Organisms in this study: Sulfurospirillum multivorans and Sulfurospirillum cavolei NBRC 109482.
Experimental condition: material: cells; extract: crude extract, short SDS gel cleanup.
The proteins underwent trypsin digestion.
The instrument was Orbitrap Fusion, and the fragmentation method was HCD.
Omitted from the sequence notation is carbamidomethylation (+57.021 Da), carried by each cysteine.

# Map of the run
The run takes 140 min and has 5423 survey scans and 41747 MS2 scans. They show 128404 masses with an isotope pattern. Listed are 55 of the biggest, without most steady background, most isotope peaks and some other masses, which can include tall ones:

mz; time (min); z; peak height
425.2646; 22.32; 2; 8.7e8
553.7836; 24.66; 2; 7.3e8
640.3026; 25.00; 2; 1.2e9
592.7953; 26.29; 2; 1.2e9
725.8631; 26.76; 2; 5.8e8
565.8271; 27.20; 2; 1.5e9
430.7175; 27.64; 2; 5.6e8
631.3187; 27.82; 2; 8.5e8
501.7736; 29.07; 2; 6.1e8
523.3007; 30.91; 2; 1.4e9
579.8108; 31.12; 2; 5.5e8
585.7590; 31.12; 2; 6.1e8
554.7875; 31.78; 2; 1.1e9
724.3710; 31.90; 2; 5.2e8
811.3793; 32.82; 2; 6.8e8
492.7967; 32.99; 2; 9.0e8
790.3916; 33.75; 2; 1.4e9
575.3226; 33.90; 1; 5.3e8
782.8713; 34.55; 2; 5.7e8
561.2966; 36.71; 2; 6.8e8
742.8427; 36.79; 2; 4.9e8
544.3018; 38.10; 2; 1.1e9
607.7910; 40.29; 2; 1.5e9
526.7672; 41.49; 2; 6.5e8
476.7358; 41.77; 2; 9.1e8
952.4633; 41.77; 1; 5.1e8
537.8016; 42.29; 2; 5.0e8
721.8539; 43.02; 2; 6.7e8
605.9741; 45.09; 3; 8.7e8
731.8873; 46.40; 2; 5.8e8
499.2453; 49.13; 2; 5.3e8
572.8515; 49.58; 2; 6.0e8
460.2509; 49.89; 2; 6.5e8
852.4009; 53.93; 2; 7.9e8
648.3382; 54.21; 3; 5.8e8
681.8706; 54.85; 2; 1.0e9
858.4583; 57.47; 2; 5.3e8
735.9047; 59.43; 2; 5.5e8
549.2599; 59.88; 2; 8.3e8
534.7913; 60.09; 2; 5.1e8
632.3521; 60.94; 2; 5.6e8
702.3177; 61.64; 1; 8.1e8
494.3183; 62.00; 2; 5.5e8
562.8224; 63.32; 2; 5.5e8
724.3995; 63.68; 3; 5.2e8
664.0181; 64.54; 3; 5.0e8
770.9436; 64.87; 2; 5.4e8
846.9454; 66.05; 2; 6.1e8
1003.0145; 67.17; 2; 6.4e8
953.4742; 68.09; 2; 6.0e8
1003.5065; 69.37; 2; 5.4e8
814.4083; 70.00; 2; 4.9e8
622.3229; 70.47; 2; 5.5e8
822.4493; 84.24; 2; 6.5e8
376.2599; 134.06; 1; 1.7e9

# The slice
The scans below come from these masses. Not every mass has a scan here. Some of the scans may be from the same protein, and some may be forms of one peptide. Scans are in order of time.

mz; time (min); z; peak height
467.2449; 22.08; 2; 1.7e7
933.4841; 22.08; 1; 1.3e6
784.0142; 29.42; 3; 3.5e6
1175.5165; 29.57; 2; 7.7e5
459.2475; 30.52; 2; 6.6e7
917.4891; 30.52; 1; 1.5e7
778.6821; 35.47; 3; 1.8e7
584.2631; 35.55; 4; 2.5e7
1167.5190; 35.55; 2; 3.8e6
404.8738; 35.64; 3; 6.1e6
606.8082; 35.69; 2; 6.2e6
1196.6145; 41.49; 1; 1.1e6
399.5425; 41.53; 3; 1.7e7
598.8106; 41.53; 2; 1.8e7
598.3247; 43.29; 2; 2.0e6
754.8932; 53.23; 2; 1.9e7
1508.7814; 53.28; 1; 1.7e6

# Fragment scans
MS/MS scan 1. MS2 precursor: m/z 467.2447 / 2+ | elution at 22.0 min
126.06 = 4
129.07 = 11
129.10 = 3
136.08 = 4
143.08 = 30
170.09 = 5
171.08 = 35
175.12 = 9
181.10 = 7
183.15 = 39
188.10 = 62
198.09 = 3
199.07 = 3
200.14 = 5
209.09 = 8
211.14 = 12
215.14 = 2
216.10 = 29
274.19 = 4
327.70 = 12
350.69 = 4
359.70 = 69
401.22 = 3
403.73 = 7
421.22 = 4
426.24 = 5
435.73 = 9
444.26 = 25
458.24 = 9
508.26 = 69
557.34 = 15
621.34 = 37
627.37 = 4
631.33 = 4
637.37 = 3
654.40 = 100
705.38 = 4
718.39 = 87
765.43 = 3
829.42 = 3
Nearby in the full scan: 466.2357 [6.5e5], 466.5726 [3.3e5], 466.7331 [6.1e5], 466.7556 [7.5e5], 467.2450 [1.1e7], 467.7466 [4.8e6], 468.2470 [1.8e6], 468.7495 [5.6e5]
Candidates:
#1 NTPISM(ox)VR (99%)
Source protein: Elongation factor G (fusA, A0AA86AJA1)
Fragment assignments:
126.06 = 4 unknown
129.07 = 11 unknown
129.10 = 3 unknown
136.08 = 4 unknown
143.08 = 30 unknown
170.09 = 5 unknown
171.08 = 35 unknown
175.12 = 9 y1
181.10 = 7 unknown
183.15 = 39 internal PI-CO
188.10 = 62 a2
198.09 = 3 b2-H2O
199.07 = 3 b2-NH3
200.14 = 5 unknown
209.09 = 8 unknown
211.14 = 12 internal PI
215.14 = 2 unknown
216.10 = 29 b2
274.19 = 4 y2
327.70 = 12 y6-CH4SO²⁺
350.69 = 4 y6-H2O²⁺
359.70 = 69 y6²⁺
401.22 = 3 y7-H2O²⁺
403.73 = 7 unknown
421.22 = 4 y3
426.24 = 5 unknown
435.73 = 9 unknown
444.26 = 25 y4-CH4SO
458.24 = 9 prec-H2O²⁺
508.26 = 69 y4
557.34 = 15 y5-CH4SO
621.34 = 37 y5
627.37 = 4 unknown
631.33 = 4 unknown
637.37 = 3 unknown
654.40 = 100 y6-CH4SO
705.38 = 4 unknown
718.39 = 87 y6
765.43 = 3 unknown
829.42 = 3 unknown

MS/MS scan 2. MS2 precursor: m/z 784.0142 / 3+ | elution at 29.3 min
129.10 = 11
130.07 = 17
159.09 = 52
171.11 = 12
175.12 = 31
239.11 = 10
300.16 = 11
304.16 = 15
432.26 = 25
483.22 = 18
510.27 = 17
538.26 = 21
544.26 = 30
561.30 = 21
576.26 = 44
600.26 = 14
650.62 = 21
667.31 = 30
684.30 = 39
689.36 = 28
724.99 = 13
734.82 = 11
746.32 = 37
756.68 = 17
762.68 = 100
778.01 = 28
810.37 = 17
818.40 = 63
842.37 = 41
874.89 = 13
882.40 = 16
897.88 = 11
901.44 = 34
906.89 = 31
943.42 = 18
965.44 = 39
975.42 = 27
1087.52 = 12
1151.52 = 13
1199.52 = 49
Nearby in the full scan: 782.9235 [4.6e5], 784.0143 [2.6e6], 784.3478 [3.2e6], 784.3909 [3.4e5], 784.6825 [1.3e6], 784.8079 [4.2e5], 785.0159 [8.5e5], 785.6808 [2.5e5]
Candidates:
#1 IGETHEGSATTDWM(ox)EQEKER (99%)
Source protein: Elongation factor G (fusA, A0AA86AJA1)
Fragment assignments:
129.10 = 11 unknown
130.07 = 17 unknown
159.09 = 52 imm. W
171.11 = 12 b2
175.12 = 31 y1
239.11 = 10 internal TH
300.16 = 11 b3
304.16 = 15 y2
432.26 = 25 y3
483.22 = 18 y7²⁺
510.27 = 17 a5
538.26 = 21 b5
544.26 = 30 y8-CH4SO²⁺
561.30 = 21 y4
576.26 = 44 y8²⁺
600.26 = 14 b12²⁺
650.62 = 21 unknown
667.31 = 30 b6
684.30 = 39 y10²⁺
689.36 = 28 y5
724.99 = 13 unknown
734.82 = 11 y11²⁺
746.32 = 37 y19³⁺
756.68 = 17 unknown
762.68 = 100 prec-CH4SO³⁺
778.01 = 28 prec-H2O³⁺
810.37 = 17 y14-CH4SO²⁺
818.40 = 63 y6
842.37 = 41 y14²⁺
874.89 = 13 y15-CH4SO²⁺
882.40 = 16 b9
897.88 = 11 y15-H2O²⁺
901.44 = 34 y7-CH4SO
906.89 = 31 y15²⁺
943.42 = 18 y16-CH4SO²⁺
965.44 = 39 y7
975.42 = 27 y16²⁺
1087.52 = 12 y8-CH4SO
1151.52 = 13 y8
1199.52 = 49 b12

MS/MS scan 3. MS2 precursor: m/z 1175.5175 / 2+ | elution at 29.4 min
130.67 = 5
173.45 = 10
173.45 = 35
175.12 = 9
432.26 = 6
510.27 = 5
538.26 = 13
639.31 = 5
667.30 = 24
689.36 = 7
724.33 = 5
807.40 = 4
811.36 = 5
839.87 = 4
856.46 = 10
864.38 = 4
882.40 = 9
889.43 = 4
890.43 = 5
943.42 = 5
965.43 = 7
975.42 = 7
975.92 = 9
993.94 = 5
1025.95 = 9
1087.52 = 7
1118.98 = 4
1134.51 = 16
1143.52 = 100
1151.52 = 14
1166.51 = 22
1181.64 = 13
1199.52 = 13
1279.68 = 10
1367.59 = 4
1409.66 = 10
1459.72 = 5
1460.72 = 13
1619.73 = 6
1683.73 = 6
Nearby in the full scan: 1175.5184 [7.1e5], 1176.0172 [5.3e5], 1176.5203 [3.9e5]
The same neutral mass as scan 2, at another charge and at about the same time. The peaks in common include that scan's b9, b12, y1, y3, y5, y7, y8 and y16²⁺.
Candidates:
#1 IGETHEGSATTDWM(ox)EQEKER (99%)
Source protein: Elongation factor G (fusA, A0AA86AJA1)
Fragment assignments:
130.67 = 5 unknown
173.45 = 10 unknown
173.45 = 35 unknown
175.12 = 9 y1
432.26 = 6 y3
510.27 = 5 a5
538.26 = 13 b5
639.31 = 5 a6
667.30 = 24 b6
689.36 = 7 y5
724.33 = 5 b7
807.40 = 4 unknown
811.36 = 5 b8
839.87 = 4 unknown
856.46 = 10 unknown
864.38 = 4 b9-H2O
882.40 = 9 b9
889.43 = 4 unknown
890.43 = 5 unknown
943.42 = 5 y16-CH4SO²⁺
965.43 = 7 y7
975.42 = 7 y16²⁺
975.92 = 9 y16²⁺ M+1
993.94 = 5 y17-CH4SO²⁺
1025.95 = 9 y17²⁺
1087.52 = 7 y8-CH4SO
1118.98 = 4 y19²⁺
1134.51 = 16 unknown
1143.52 = 100 prec-CH4SO²⁺
1151.52 = 14 y8
1166.51 = 22 prec-H2O²⁺
1181.64 = 13 unknown
1199.52 = 13 b12
1279.68 = 10 unknown
1367.59 = 4 y10
1409.66 = 10 unknown
1459.72 = 5 unknown
1460.72 = 13 unknown
1619.73 = 6 y14-CH4SO
1683.73 = 6 y14

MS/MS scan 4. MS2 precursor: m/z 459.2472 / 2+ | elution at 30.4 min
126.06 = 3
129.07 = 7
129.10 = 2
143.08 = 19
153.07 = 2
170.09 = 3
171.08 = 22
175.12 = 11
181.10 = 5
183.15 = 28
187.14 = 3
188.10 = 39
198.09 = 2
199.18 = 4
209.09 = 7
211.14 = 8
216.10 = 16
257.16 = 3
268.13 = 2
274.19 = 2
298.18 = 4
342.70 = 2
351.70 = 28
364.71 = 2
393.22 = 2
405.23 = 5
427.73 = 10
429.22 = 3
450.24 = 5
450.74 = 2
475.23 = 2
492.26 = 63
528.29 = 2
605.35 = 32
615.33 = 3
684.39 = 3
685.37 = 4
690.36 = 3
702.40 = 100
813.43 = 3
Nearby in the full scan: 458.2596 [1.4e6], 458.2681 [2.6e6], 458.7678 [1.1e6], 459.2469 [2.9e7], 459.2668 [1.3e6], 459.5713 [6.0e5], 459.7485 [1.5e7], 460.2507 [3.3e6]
Against scan 1, this peptide measures about 16.00 Da lighter. Shared peaks include scan 1's b2, y1 and y2. Moved by the same mass, divided by the ion's charge: that scan's y3 to 405.23, y4 to 492.26, y5 to 605.35, y6 to 702.40, y6²⁺ to 351.70.
Candidates:
#1 NTPISMVR (99%)
Source protein: Elongation factor G (fusA, A0AA86AJA1)
Fragment assignments:
126.06 = 3 unknown
129.07 = 7 unknown
129.10 = 2 unknown
143.08 = 19 unknown
153.07 = 2 unknown
170.09 = 3 unknown
171.08 = 22 unknown
175.12 = 11 y1
181.10 = 5 unknown
183.15 = 28 internal PI-CO
187.14 = 3 unknown
188.10 = 39 a2
198.09 = 2 b2-H2O
199.18 = 4 unknown
209.09 = 7 unknown
211.14 = 8 internal PI
216.10 = 16 b2
257.16 = 3 y2-NH3
268.13 = 2 unknown
274.19 = 2 y2
298.18 = 4 internal PIS
342.70 = 2 y6-H2O²⁺
351.70 = 28 y6²⁺
364.71 = 2 unknown
393.22 = 2 y7-H2O²⁺
405.23 = 5 y3
427.73 = 10 unknown
429.22 = 3 internal PISM
450.24 = 5 prec-H2O²⁺
450.74 = 2 prec-NH3²⁺
475.23 = 2 y4-NH3
492.26 = 63 y4
528.29 = 2 internal PISMV
605.35 = 32 y5
615.33 = 3 unknown
684.39 = 3 y6-H2O
685.37 = 4 y6-NH3
690.36 = 3 unknown
702.40 = 100 y6
813.43 = 3 unknown

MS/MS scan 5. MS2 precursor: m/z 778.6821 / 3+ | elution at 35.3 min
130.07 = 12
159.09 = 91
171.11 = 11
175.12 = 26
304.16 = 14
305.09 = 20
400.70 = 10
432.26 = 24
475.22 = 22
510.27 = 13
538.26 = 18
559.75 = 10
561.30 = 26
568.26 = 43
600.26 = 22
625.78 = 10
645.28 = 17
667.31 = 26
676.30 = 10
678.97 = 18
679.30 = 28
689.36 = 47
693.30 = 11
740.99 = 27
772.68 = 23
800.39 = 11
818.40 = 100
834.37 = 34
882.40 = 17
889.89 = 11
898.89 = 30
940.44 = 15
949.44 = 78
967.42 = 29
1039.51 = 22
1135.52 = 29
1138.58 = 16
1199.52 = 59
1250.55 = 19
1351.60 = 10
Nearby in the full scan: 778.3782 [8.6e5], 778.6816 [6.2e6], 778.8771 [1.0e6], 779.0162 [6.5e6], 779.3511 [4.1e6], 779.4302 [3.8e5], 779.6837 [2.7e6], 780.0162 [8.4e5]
Relative to scan 3, the neutral mass is about 16.00 Da lighter. Recurring here: scan 3's b5, b6, b9, b12, y1, y3 and y5. Shifted by that mass, divided by the ion's charge: that scan's y7 to 949.44, y8 to 1135.52, y10 to 1351.60, y16²⁺ to 967.42.
Candidates:
#1 IGETHEGSATTDWMEQEKER (99%)
Source protein: Elongation factor G (fusA, A0AA86AJA1)
Fragment assignments:
130.07 = 12 unknown
159.09 = 91 imm. W
171.11 = 11 b2
175.12 = 26 y1
304.16 = 14 y2
305.09 = 20 unknown
400.70 = 10 y6-H2O²⁺
432.26 = 24 y3
475.22 = 22 y7²⁺
510.27 = 13 a5
538.26 = 18 b5
559.75 = 10 y8-NH3²⁺
561.30 = 26 y4
568.26 = 43 y8²⁺
600.26 = 22 b12²⁺
625.78 = 10 y9²⁺
645.28 = 17 unknown
667.31 = 26 b6
676.30 = 10 y10²⁺
678.97 = 18 y17³⁺
679.30 = 28 y17³⁺ M+1
689.36 = 47 y5
693.30 = 11 b13²⁺
740.99 = 27 y19³⁺
772.68 = 23 prec-H2O³⁺
800.39 = 11 y6-H2O
818.40 = 100 y6
834.37 = 34 y14²⁺
882.40 = 17 b9
889.89 = 11 y15-H2O²⁺
898.89 = 30 y15²⁺
940.44 = 15 unknown
949.44 = 78 y7
967.42 = 29 y16²⁺
1039.51 = 22 unknown
1135.52 = 29 y8
1138.58 = 16 unknown
1199.52 = 59 b12
1250.55 = 19 y9
1351.60 = 10 y10

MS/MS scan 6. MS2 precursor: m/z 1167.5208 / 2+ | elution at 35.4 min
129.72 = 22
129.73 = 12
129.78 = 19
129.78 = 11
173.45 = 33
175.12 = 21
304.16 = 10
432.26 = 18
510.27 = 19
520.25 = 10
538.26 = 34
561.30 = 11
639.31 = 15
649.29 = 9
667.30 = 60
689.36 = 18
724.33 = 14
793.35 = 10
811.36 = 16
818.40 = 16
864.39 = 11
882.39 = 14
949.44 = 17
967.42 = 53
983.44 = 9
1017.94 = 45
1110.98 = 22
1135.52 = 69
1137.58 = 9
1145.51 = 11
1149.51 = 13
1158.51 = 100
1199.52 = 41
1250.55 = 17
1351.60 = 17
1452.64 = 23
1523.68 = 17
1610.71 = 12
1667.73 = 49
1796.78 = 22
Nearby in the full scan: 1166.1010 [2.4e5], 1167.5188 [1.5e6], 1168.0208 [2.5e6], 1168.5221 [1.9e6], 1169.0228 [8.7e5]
The same neutral mass as scan 5, in a different charge state and at about the same time. Shared peaks include that scan's y4, y5, y6, y7, y8, y9, y10 and y16²⁺.
Candidates:
#1 IGETHEGSATTDWMEQEKER (99%)
Source protein: Elongation factor G (fusA, A0AA86AJA1)
Fragment assignments:
129.72 = 22 unknown
129.73 = 12 unknown
129.78 = 19 unknown
129.78 = 11 unknown
173.45 = 33 unknown
175.12 = 21 y1
304.16 = 10 y2
432.26 = 18 y3
510.27 = 19 a5
520.25 = 10 b5-H2O
538.26 = 34 b5
561.30 = 11 y4
639.31 = 15 a6
649.29 = 9 b6-H2O
667.30 = 60 b6
689.36 = 18 y5
724.33 = 14 b7
793.35 = 10 b8-H2O
811.36 = 16 b8
818.40 = 16 y6
864.39 = 11 b9-H2O
882.39 = 14 b9
949.44 = 17 y7
967.42 = 53 y16²⁺
983.44 = 9 b10
1017.94 = 45 y17²⁺
1110.98 = 22 y19²⁺
1135.52 = 69 y8
1137.58 = 9 unknown
1145.51 = 11 unknown
1149.51 = 13 unknown
1158.51 = 100 prec-H2O²⁺
1199.52 = 41 b12
1250.55 = 17 y9
1351.60 = 17 y10
1452.64 = 23 y11
1523.68 = 17 y12
1610.71 = 12 y13
1667.73 = 49 y14
1796.78 = 22 y15

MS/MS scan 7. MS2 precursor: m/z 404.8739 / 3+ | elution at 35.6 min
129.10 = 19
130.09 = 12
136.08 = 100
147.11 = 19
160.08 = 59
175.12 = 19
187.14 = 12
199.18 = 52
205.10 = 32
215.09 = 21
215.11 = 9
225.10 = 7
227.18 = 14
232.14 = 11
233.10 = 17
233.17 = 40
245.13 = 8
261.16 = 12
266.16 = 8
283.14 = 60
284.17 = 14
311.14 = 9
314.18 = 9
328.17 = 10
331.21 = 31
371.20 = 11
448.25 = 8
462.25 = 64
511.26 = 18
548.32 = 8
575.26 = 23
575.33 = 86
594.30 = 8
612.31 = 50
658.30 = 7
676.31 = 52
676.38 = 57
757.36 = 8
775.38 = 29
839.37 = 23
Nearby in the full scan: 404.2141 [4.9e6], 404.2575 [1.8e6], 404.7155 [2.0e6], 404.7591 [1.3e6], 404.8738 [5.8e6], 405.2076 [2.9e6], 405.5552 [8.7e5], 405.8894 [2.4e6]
Candidates:
#1 ILFYTGM(ox)SHK (99%)
Source protein: Elongation factor G (fusA, A0AA86AJA1)
Fragment assignments:
129.10 = 19 y1-H2O
130.09 = 12 y1-NH3
136.08 = 100 imm. Y
147.11 = 19 y1
160.08 = 59 unknown
175.12 = 19 unknown
187.14 = 12 unknown
199.18 = 52 a2
205.10 = 32 unknown
215.09 = 21 unknown
215.11 = 9 unknown
225.10 = 7 unknown
227.18 = 14 b2
232.14 = 11 unknown
233.10 = 17 unknown
233.17 = 40 unknown
245.13 = 8 unknown
261.16 = 12 unknown
266.16 = 8 y2-H2O
283.14 = 60 unknown
284.17 = 14 y2
311.14 = 9 unknown
314.18 = 9 unknown
328.17 = 10 unknown
331.21 = 31 unknown
371.20 = 11 y3
448.25 = 8 unknown
462.25 = 64 unknown
511.26 = 18 y5-CH4SO
548.32 = 8 unknown
575.26 = 23 y5
575.33 = 86 unknown
594.30 = 8 unknown
612.31 = 50 y6-CH4SO
658.30 = 7 y6-H2O
676.31 = 52 y6
676.38 = 57 unknown
757.36 = 8 unknown
775.38 = 29 y7-CH4SO
839.37 = 23 y7

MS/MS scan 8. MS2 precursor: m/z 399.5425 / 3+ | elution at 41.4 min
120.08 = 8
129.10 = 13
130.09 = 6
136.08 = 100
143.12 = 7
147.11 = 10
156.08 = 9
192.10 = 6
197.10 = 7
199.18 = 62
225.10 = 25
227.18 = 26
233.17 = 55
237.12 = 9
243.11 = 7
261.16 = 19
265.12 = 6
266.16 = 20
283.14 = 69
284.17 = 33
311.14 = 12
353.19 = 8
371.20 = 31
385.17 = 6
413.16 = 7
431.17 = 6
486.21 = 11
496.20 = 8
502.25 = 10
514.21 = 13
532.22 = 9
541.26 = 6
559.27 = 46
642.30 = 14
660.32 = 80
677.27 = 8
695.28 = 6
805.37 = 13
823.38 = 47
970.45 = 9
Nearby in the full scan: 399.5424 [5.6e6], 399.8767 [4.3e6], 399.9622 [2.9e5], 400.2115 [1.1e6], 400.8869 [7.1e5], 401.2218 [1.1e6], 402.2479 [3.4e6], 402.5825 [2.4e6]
Against scan 7, this peptide measures about 15.99 Da lighter. Recurring here: that scan's b2, y1, y2 and y3. Shifted by that mass: scan 7's y5 to 559.27, y6 to 660.32, y7 to 823.38.
Candidates:
#1 ILFYTGMSHK (99%)
Source protein: Elongation factor G (fusA, A0AA86AJA1)
Fragment assignments:
120.08 = 8 imm. F
129.10 = 13 y1-H2O
130.09 = 6 y1-NH3
136.08 = 100 imm. Y
143.12 = 7 unknown
147.11 = 10 y1
156.08 = 9 unknown
192.10 = 6 unknown
197.10 = 7 internal SH-CO
199.18 = 62 a2
225.10 = 25 internal SH
227.18 = 26 b2
233.17 = 55 internal LF-CO
237.12 = 9 internal YT-CO
243.11 = 7 unknown
261.16 = 19 internal LF
265.12 = 6 internal YT
266.16 = 20 y2-H2O
283.14 = 69 internal FY-CO
284.17 = 33 y2
311.14 = 12 internal FY
353.19 = 8 y3-H2O
371.20 = 31 y3
385.17 = 6 unknown
413.16 = 7 internal GMSH
431.17 = 6 unknown
486.21 = 11 unknown
496.20 = 8 unknown
502.25 = 10 y4
514.21 = 13 unknown
532.22 = 9 unknown
541.26 = 6 y5-H2O
559.27 = 46 y5
642.30 = 14 y6-H2O
660.32 = 80 y6
677.27 = 8 unknown
695.28 = 6 unknown
805.37 = 13 y7-H2O
823.38 = 47 y7
970.45 = 9 y8

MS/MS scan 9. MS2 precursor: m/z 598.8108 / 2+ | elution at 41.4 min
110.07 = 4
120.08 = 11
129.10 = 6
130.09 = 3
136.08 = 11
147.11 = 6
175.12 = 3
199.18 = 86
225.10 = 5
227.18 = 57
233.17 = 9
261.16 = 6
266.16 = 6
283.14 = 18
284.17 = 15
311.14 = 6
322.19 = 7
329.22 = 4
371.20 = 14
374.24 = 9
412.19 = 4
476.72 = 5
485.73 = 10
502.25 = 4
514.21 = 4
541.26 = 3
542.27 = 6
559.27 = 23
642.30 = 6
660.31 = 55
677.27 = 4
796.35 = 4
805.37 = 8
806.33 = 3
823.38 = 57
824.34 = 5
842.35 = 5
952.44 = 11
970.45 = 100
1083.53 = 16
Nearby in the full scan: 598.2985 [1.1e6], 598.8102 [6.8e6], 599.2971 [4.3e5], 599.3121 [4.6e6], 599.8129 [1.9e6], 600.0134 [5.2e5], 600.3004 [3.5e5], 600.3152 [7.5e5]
Same neutral mass as scan 8, in a different charge state and at about the same time. Recurring here: that scan's y1, y2, y3, y4, y5, y6, y7 and y8.
Candidates:
#1 ILFYTGMSHK (99%)
Source protein: Elongation factor G (fusA, A0AA86AJA1)
Fragment assignments:
110.07 = 4 imm. H
120.08 = 11 imm. F
129.10 = 6 y1-H2O
130.09 = 3 y1-NH3
136.08 = 11 imm. Y
147.11 = 6 y1
175.12 = 3 unknown
199.18 = 86 a2
225.10 = 5 internal SH
227.18 = 57 b2
233.17 = 9 internal LF-CO
261.16 = 6 internal LF
266.16 = 6 y2-H2O
283.14 = 18 internal FY-CO
284.17 = 15 y2
311.14 = 6 internal FY
322.19 = 7 unknown
329.22 = 4 unknown
371.20 = 14 y3
374.24 = 9 b3
412.19 = 4 y7²⁺
476.72 = 5 y8-H2O²⁺
485.73 = 10 y8²⁺
502.25 = 4 y4
514.21 = 4 unknown
541.26 = 3 y5-H2O
542.27 = 6 y9²⁺
559.27 = 23 y5
642.30 = 6 y6-H2O
660.31 = 55 y6
677.27 = 4 unknown
796.35 = 4 unknown
805.37 = 8 y7-H2O
806.33 = 3 unknown
823.38 = 57 y7
824.34 = 5 unknown
842.35 = 5 unknown
952.44 = 11 y8-H2O
970.45 = 100 y8
1083.53 = 16 y9

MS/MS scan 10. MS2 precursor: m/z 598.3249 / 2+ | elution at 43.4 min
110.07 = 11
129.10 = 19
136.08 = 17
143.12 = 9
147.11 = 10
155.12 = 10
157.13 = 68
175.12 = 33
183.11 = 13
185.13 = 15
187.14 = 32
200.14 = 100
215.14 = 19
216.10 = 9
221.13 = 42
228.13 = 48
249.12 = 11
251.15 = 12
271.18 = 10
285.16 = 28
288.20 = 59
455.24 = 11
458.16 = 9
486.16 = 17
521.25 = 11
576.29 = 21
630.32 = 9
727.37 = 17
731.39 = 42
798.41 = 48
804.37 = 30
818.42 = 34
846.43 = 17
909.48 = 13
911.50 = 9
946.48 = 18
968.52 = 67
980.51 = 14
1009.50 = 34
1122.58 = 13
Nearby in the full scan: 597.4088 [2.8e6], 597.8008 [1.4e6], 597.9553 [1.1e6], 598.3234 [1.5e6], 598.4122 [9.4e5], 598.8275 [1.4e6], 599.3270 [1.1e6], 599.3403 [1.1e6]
Candidates:
#1 NIGIAAH(ox)IDAGK (35%)
#2 anything else (65%)
Source protein: Elongation factor G (fusA, A0AA86AJA1), if the peptide is right
Fragment assignments:
110.07 = 11 imm. H
129.10 = 19 y1-H2O
136.08 = 17 unknown
143.12 = 9 unknown
147.11 = 10 y1
155.12 = 10 unknown
157.13 = 68 unknown
175.12 = 33 unknown
183.11 = 13 unknown
185.13 = 15 unknown
187.14 = 32 unknown
200.14 = 100 a2
215.14 = 19 unknown
216.10 = 9 unknown
221.13 = 42 unknown
228.13 = 48 b2
249.12 = 11 unknown
251.15 = 12 unknown
271.18 = 10 unknown
285.16 = 28 b3
288.20 = 59 unknown
455.24 = 11 unknown
458.16 = 9 unknown
486.16 = 17 unknown
521.25 = 11 unknown
576.29 = 21 unknown
630.32 = 9 unknown
727.37 = 17 y7
731.39 = 42 unknown
798.41 = 48 y8
804.37 = 30 unknown
818.42 = 34 unknown
846.43 = 17 unknown
909.48 = 13 unknown
911.50 = 9 y9
946.48 = 18 unknown
968.52 = 67 y10
980.51 = 14 unknown
1009.50 = 34 unknown
1122.58 = 13 unknown

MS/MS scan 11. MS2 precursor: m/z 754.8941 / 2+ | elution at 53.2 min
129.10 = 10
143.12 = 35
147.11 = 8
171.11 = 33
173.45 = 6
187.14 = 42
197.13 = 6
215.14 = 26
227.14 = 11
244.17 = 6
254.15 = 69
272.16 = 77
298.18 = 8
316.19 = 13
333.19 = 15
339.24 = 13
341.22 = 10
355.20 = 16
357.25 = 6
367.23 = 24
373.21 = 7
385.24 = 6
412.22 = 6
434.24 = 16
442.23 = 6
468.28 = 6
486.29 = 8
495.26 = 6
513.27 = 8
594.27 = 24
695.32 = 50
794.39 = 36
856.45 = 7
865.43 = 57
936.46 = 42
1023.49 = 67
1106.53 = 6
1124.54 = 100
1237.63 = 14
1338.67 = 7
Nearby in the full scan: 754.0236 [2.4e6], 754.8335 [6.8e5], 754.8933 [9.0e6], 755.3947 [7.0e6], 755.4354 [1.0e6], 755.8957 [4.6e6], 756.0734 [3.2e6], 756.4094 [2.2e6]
Candidates:
#1 GITITSAAVTCTWK (99%)
Source protein: Elongation factor G (fusA, A0AA86AJA1)
Fragment assignments:
129.10 = 10 y1-H2O
143.12 = 35 a2
147.11 = 8 y1
171.11 = 33 b2
173.45 = 6 unknown
187.14 = 42 internal IT-CO
197.13 = 6 internal IT-H2O
215.14 = 26 internal IT
227.14 = 11 unknown
244.17 = 6 a3
254.15 = 69 b3-H2O
272.16 = 77 b3
298.18 = 8 internal TIT-H2O
316.19 = 13 internal TIT
333.19 = 15 y2
339.24 = 13 unknown
341.22 = 10 unknown
355.20 = 16 unknown
357.25 = 6 a4
367.23 = 24 b4-H2O
373.21 = 7 internal ITSA
385.24 = 6 b4
412.22 = 6 unknown
434.24 = 16 y3
442.23 = 6 unknown
468.28 = 6 b5-H2O
486.29 = 8 b5
495.26 = 6 unknown
513.27 = 8 unknown
594.27 = 24 y4
695.32 = 50 y5
794.39 = 36 y6
856.45 = 7 unknown
865.43 = 57 y7
936.46 = 42 y8
1023.49 = 67 y9
1106.53 = 6 y10-H2O
1124.54 = 100 y10
1237.63 = 14 y11
1338.67 = 7 y12

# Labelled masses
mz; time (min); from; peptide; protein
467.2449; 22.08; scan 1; NTPISM(ox)VR; fusA
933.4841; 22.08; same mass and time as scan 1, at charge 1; NTPISM(ox)VR; fusA
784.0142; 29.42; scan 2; IGETHEGSATTDWM(ox)EQEKER; fusA
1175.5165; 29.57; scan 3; IGETHEGSATTDWM(ox)EQEKER; fusA
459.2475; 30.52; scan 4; NTPISMVR; fusA
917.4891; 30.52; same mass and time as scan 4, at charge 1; NTPISMVR; fusA
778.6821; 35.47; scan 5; IGETHEGSATTDWMEQEKER; fusA
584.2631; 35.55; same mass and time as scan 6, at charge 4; IGETHEGSATTDWMEQEKER; fusA
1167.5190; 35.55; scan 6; IGETHEGSATTDWMEQEKER; fusA
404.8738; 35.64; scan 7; ILFYTGM(ox)SHK; fusA
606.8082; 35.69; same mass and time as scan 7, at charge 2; ILFYTGM(ox)SHK; fusA
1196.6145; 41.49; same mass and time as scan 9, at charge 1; ILFYTGMSHK; fusA
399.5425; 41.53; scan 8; ILFYTGMSHK; fusA
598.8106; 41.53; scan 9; ILFYTGMSHK; fusA
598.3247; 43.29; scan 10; NIGIAAH(ox)IDAGK (only a guess); fusA, if the peptide is right
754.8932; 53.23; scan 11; GITITSAAVTCTWK; fusA
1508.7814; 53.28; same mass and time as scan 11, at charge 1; GITITSAAVTCTWK; fusA

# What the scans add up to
- Scans 1, 2, 3, 4, 5, 6, 7, 8, 9 and 11: 4 peptides of Elongation factor G (fusA, A0AA86AJA1). These scans cover residues 4-11 and 30-73 of its 692 residues. Scan 10 may belong here too.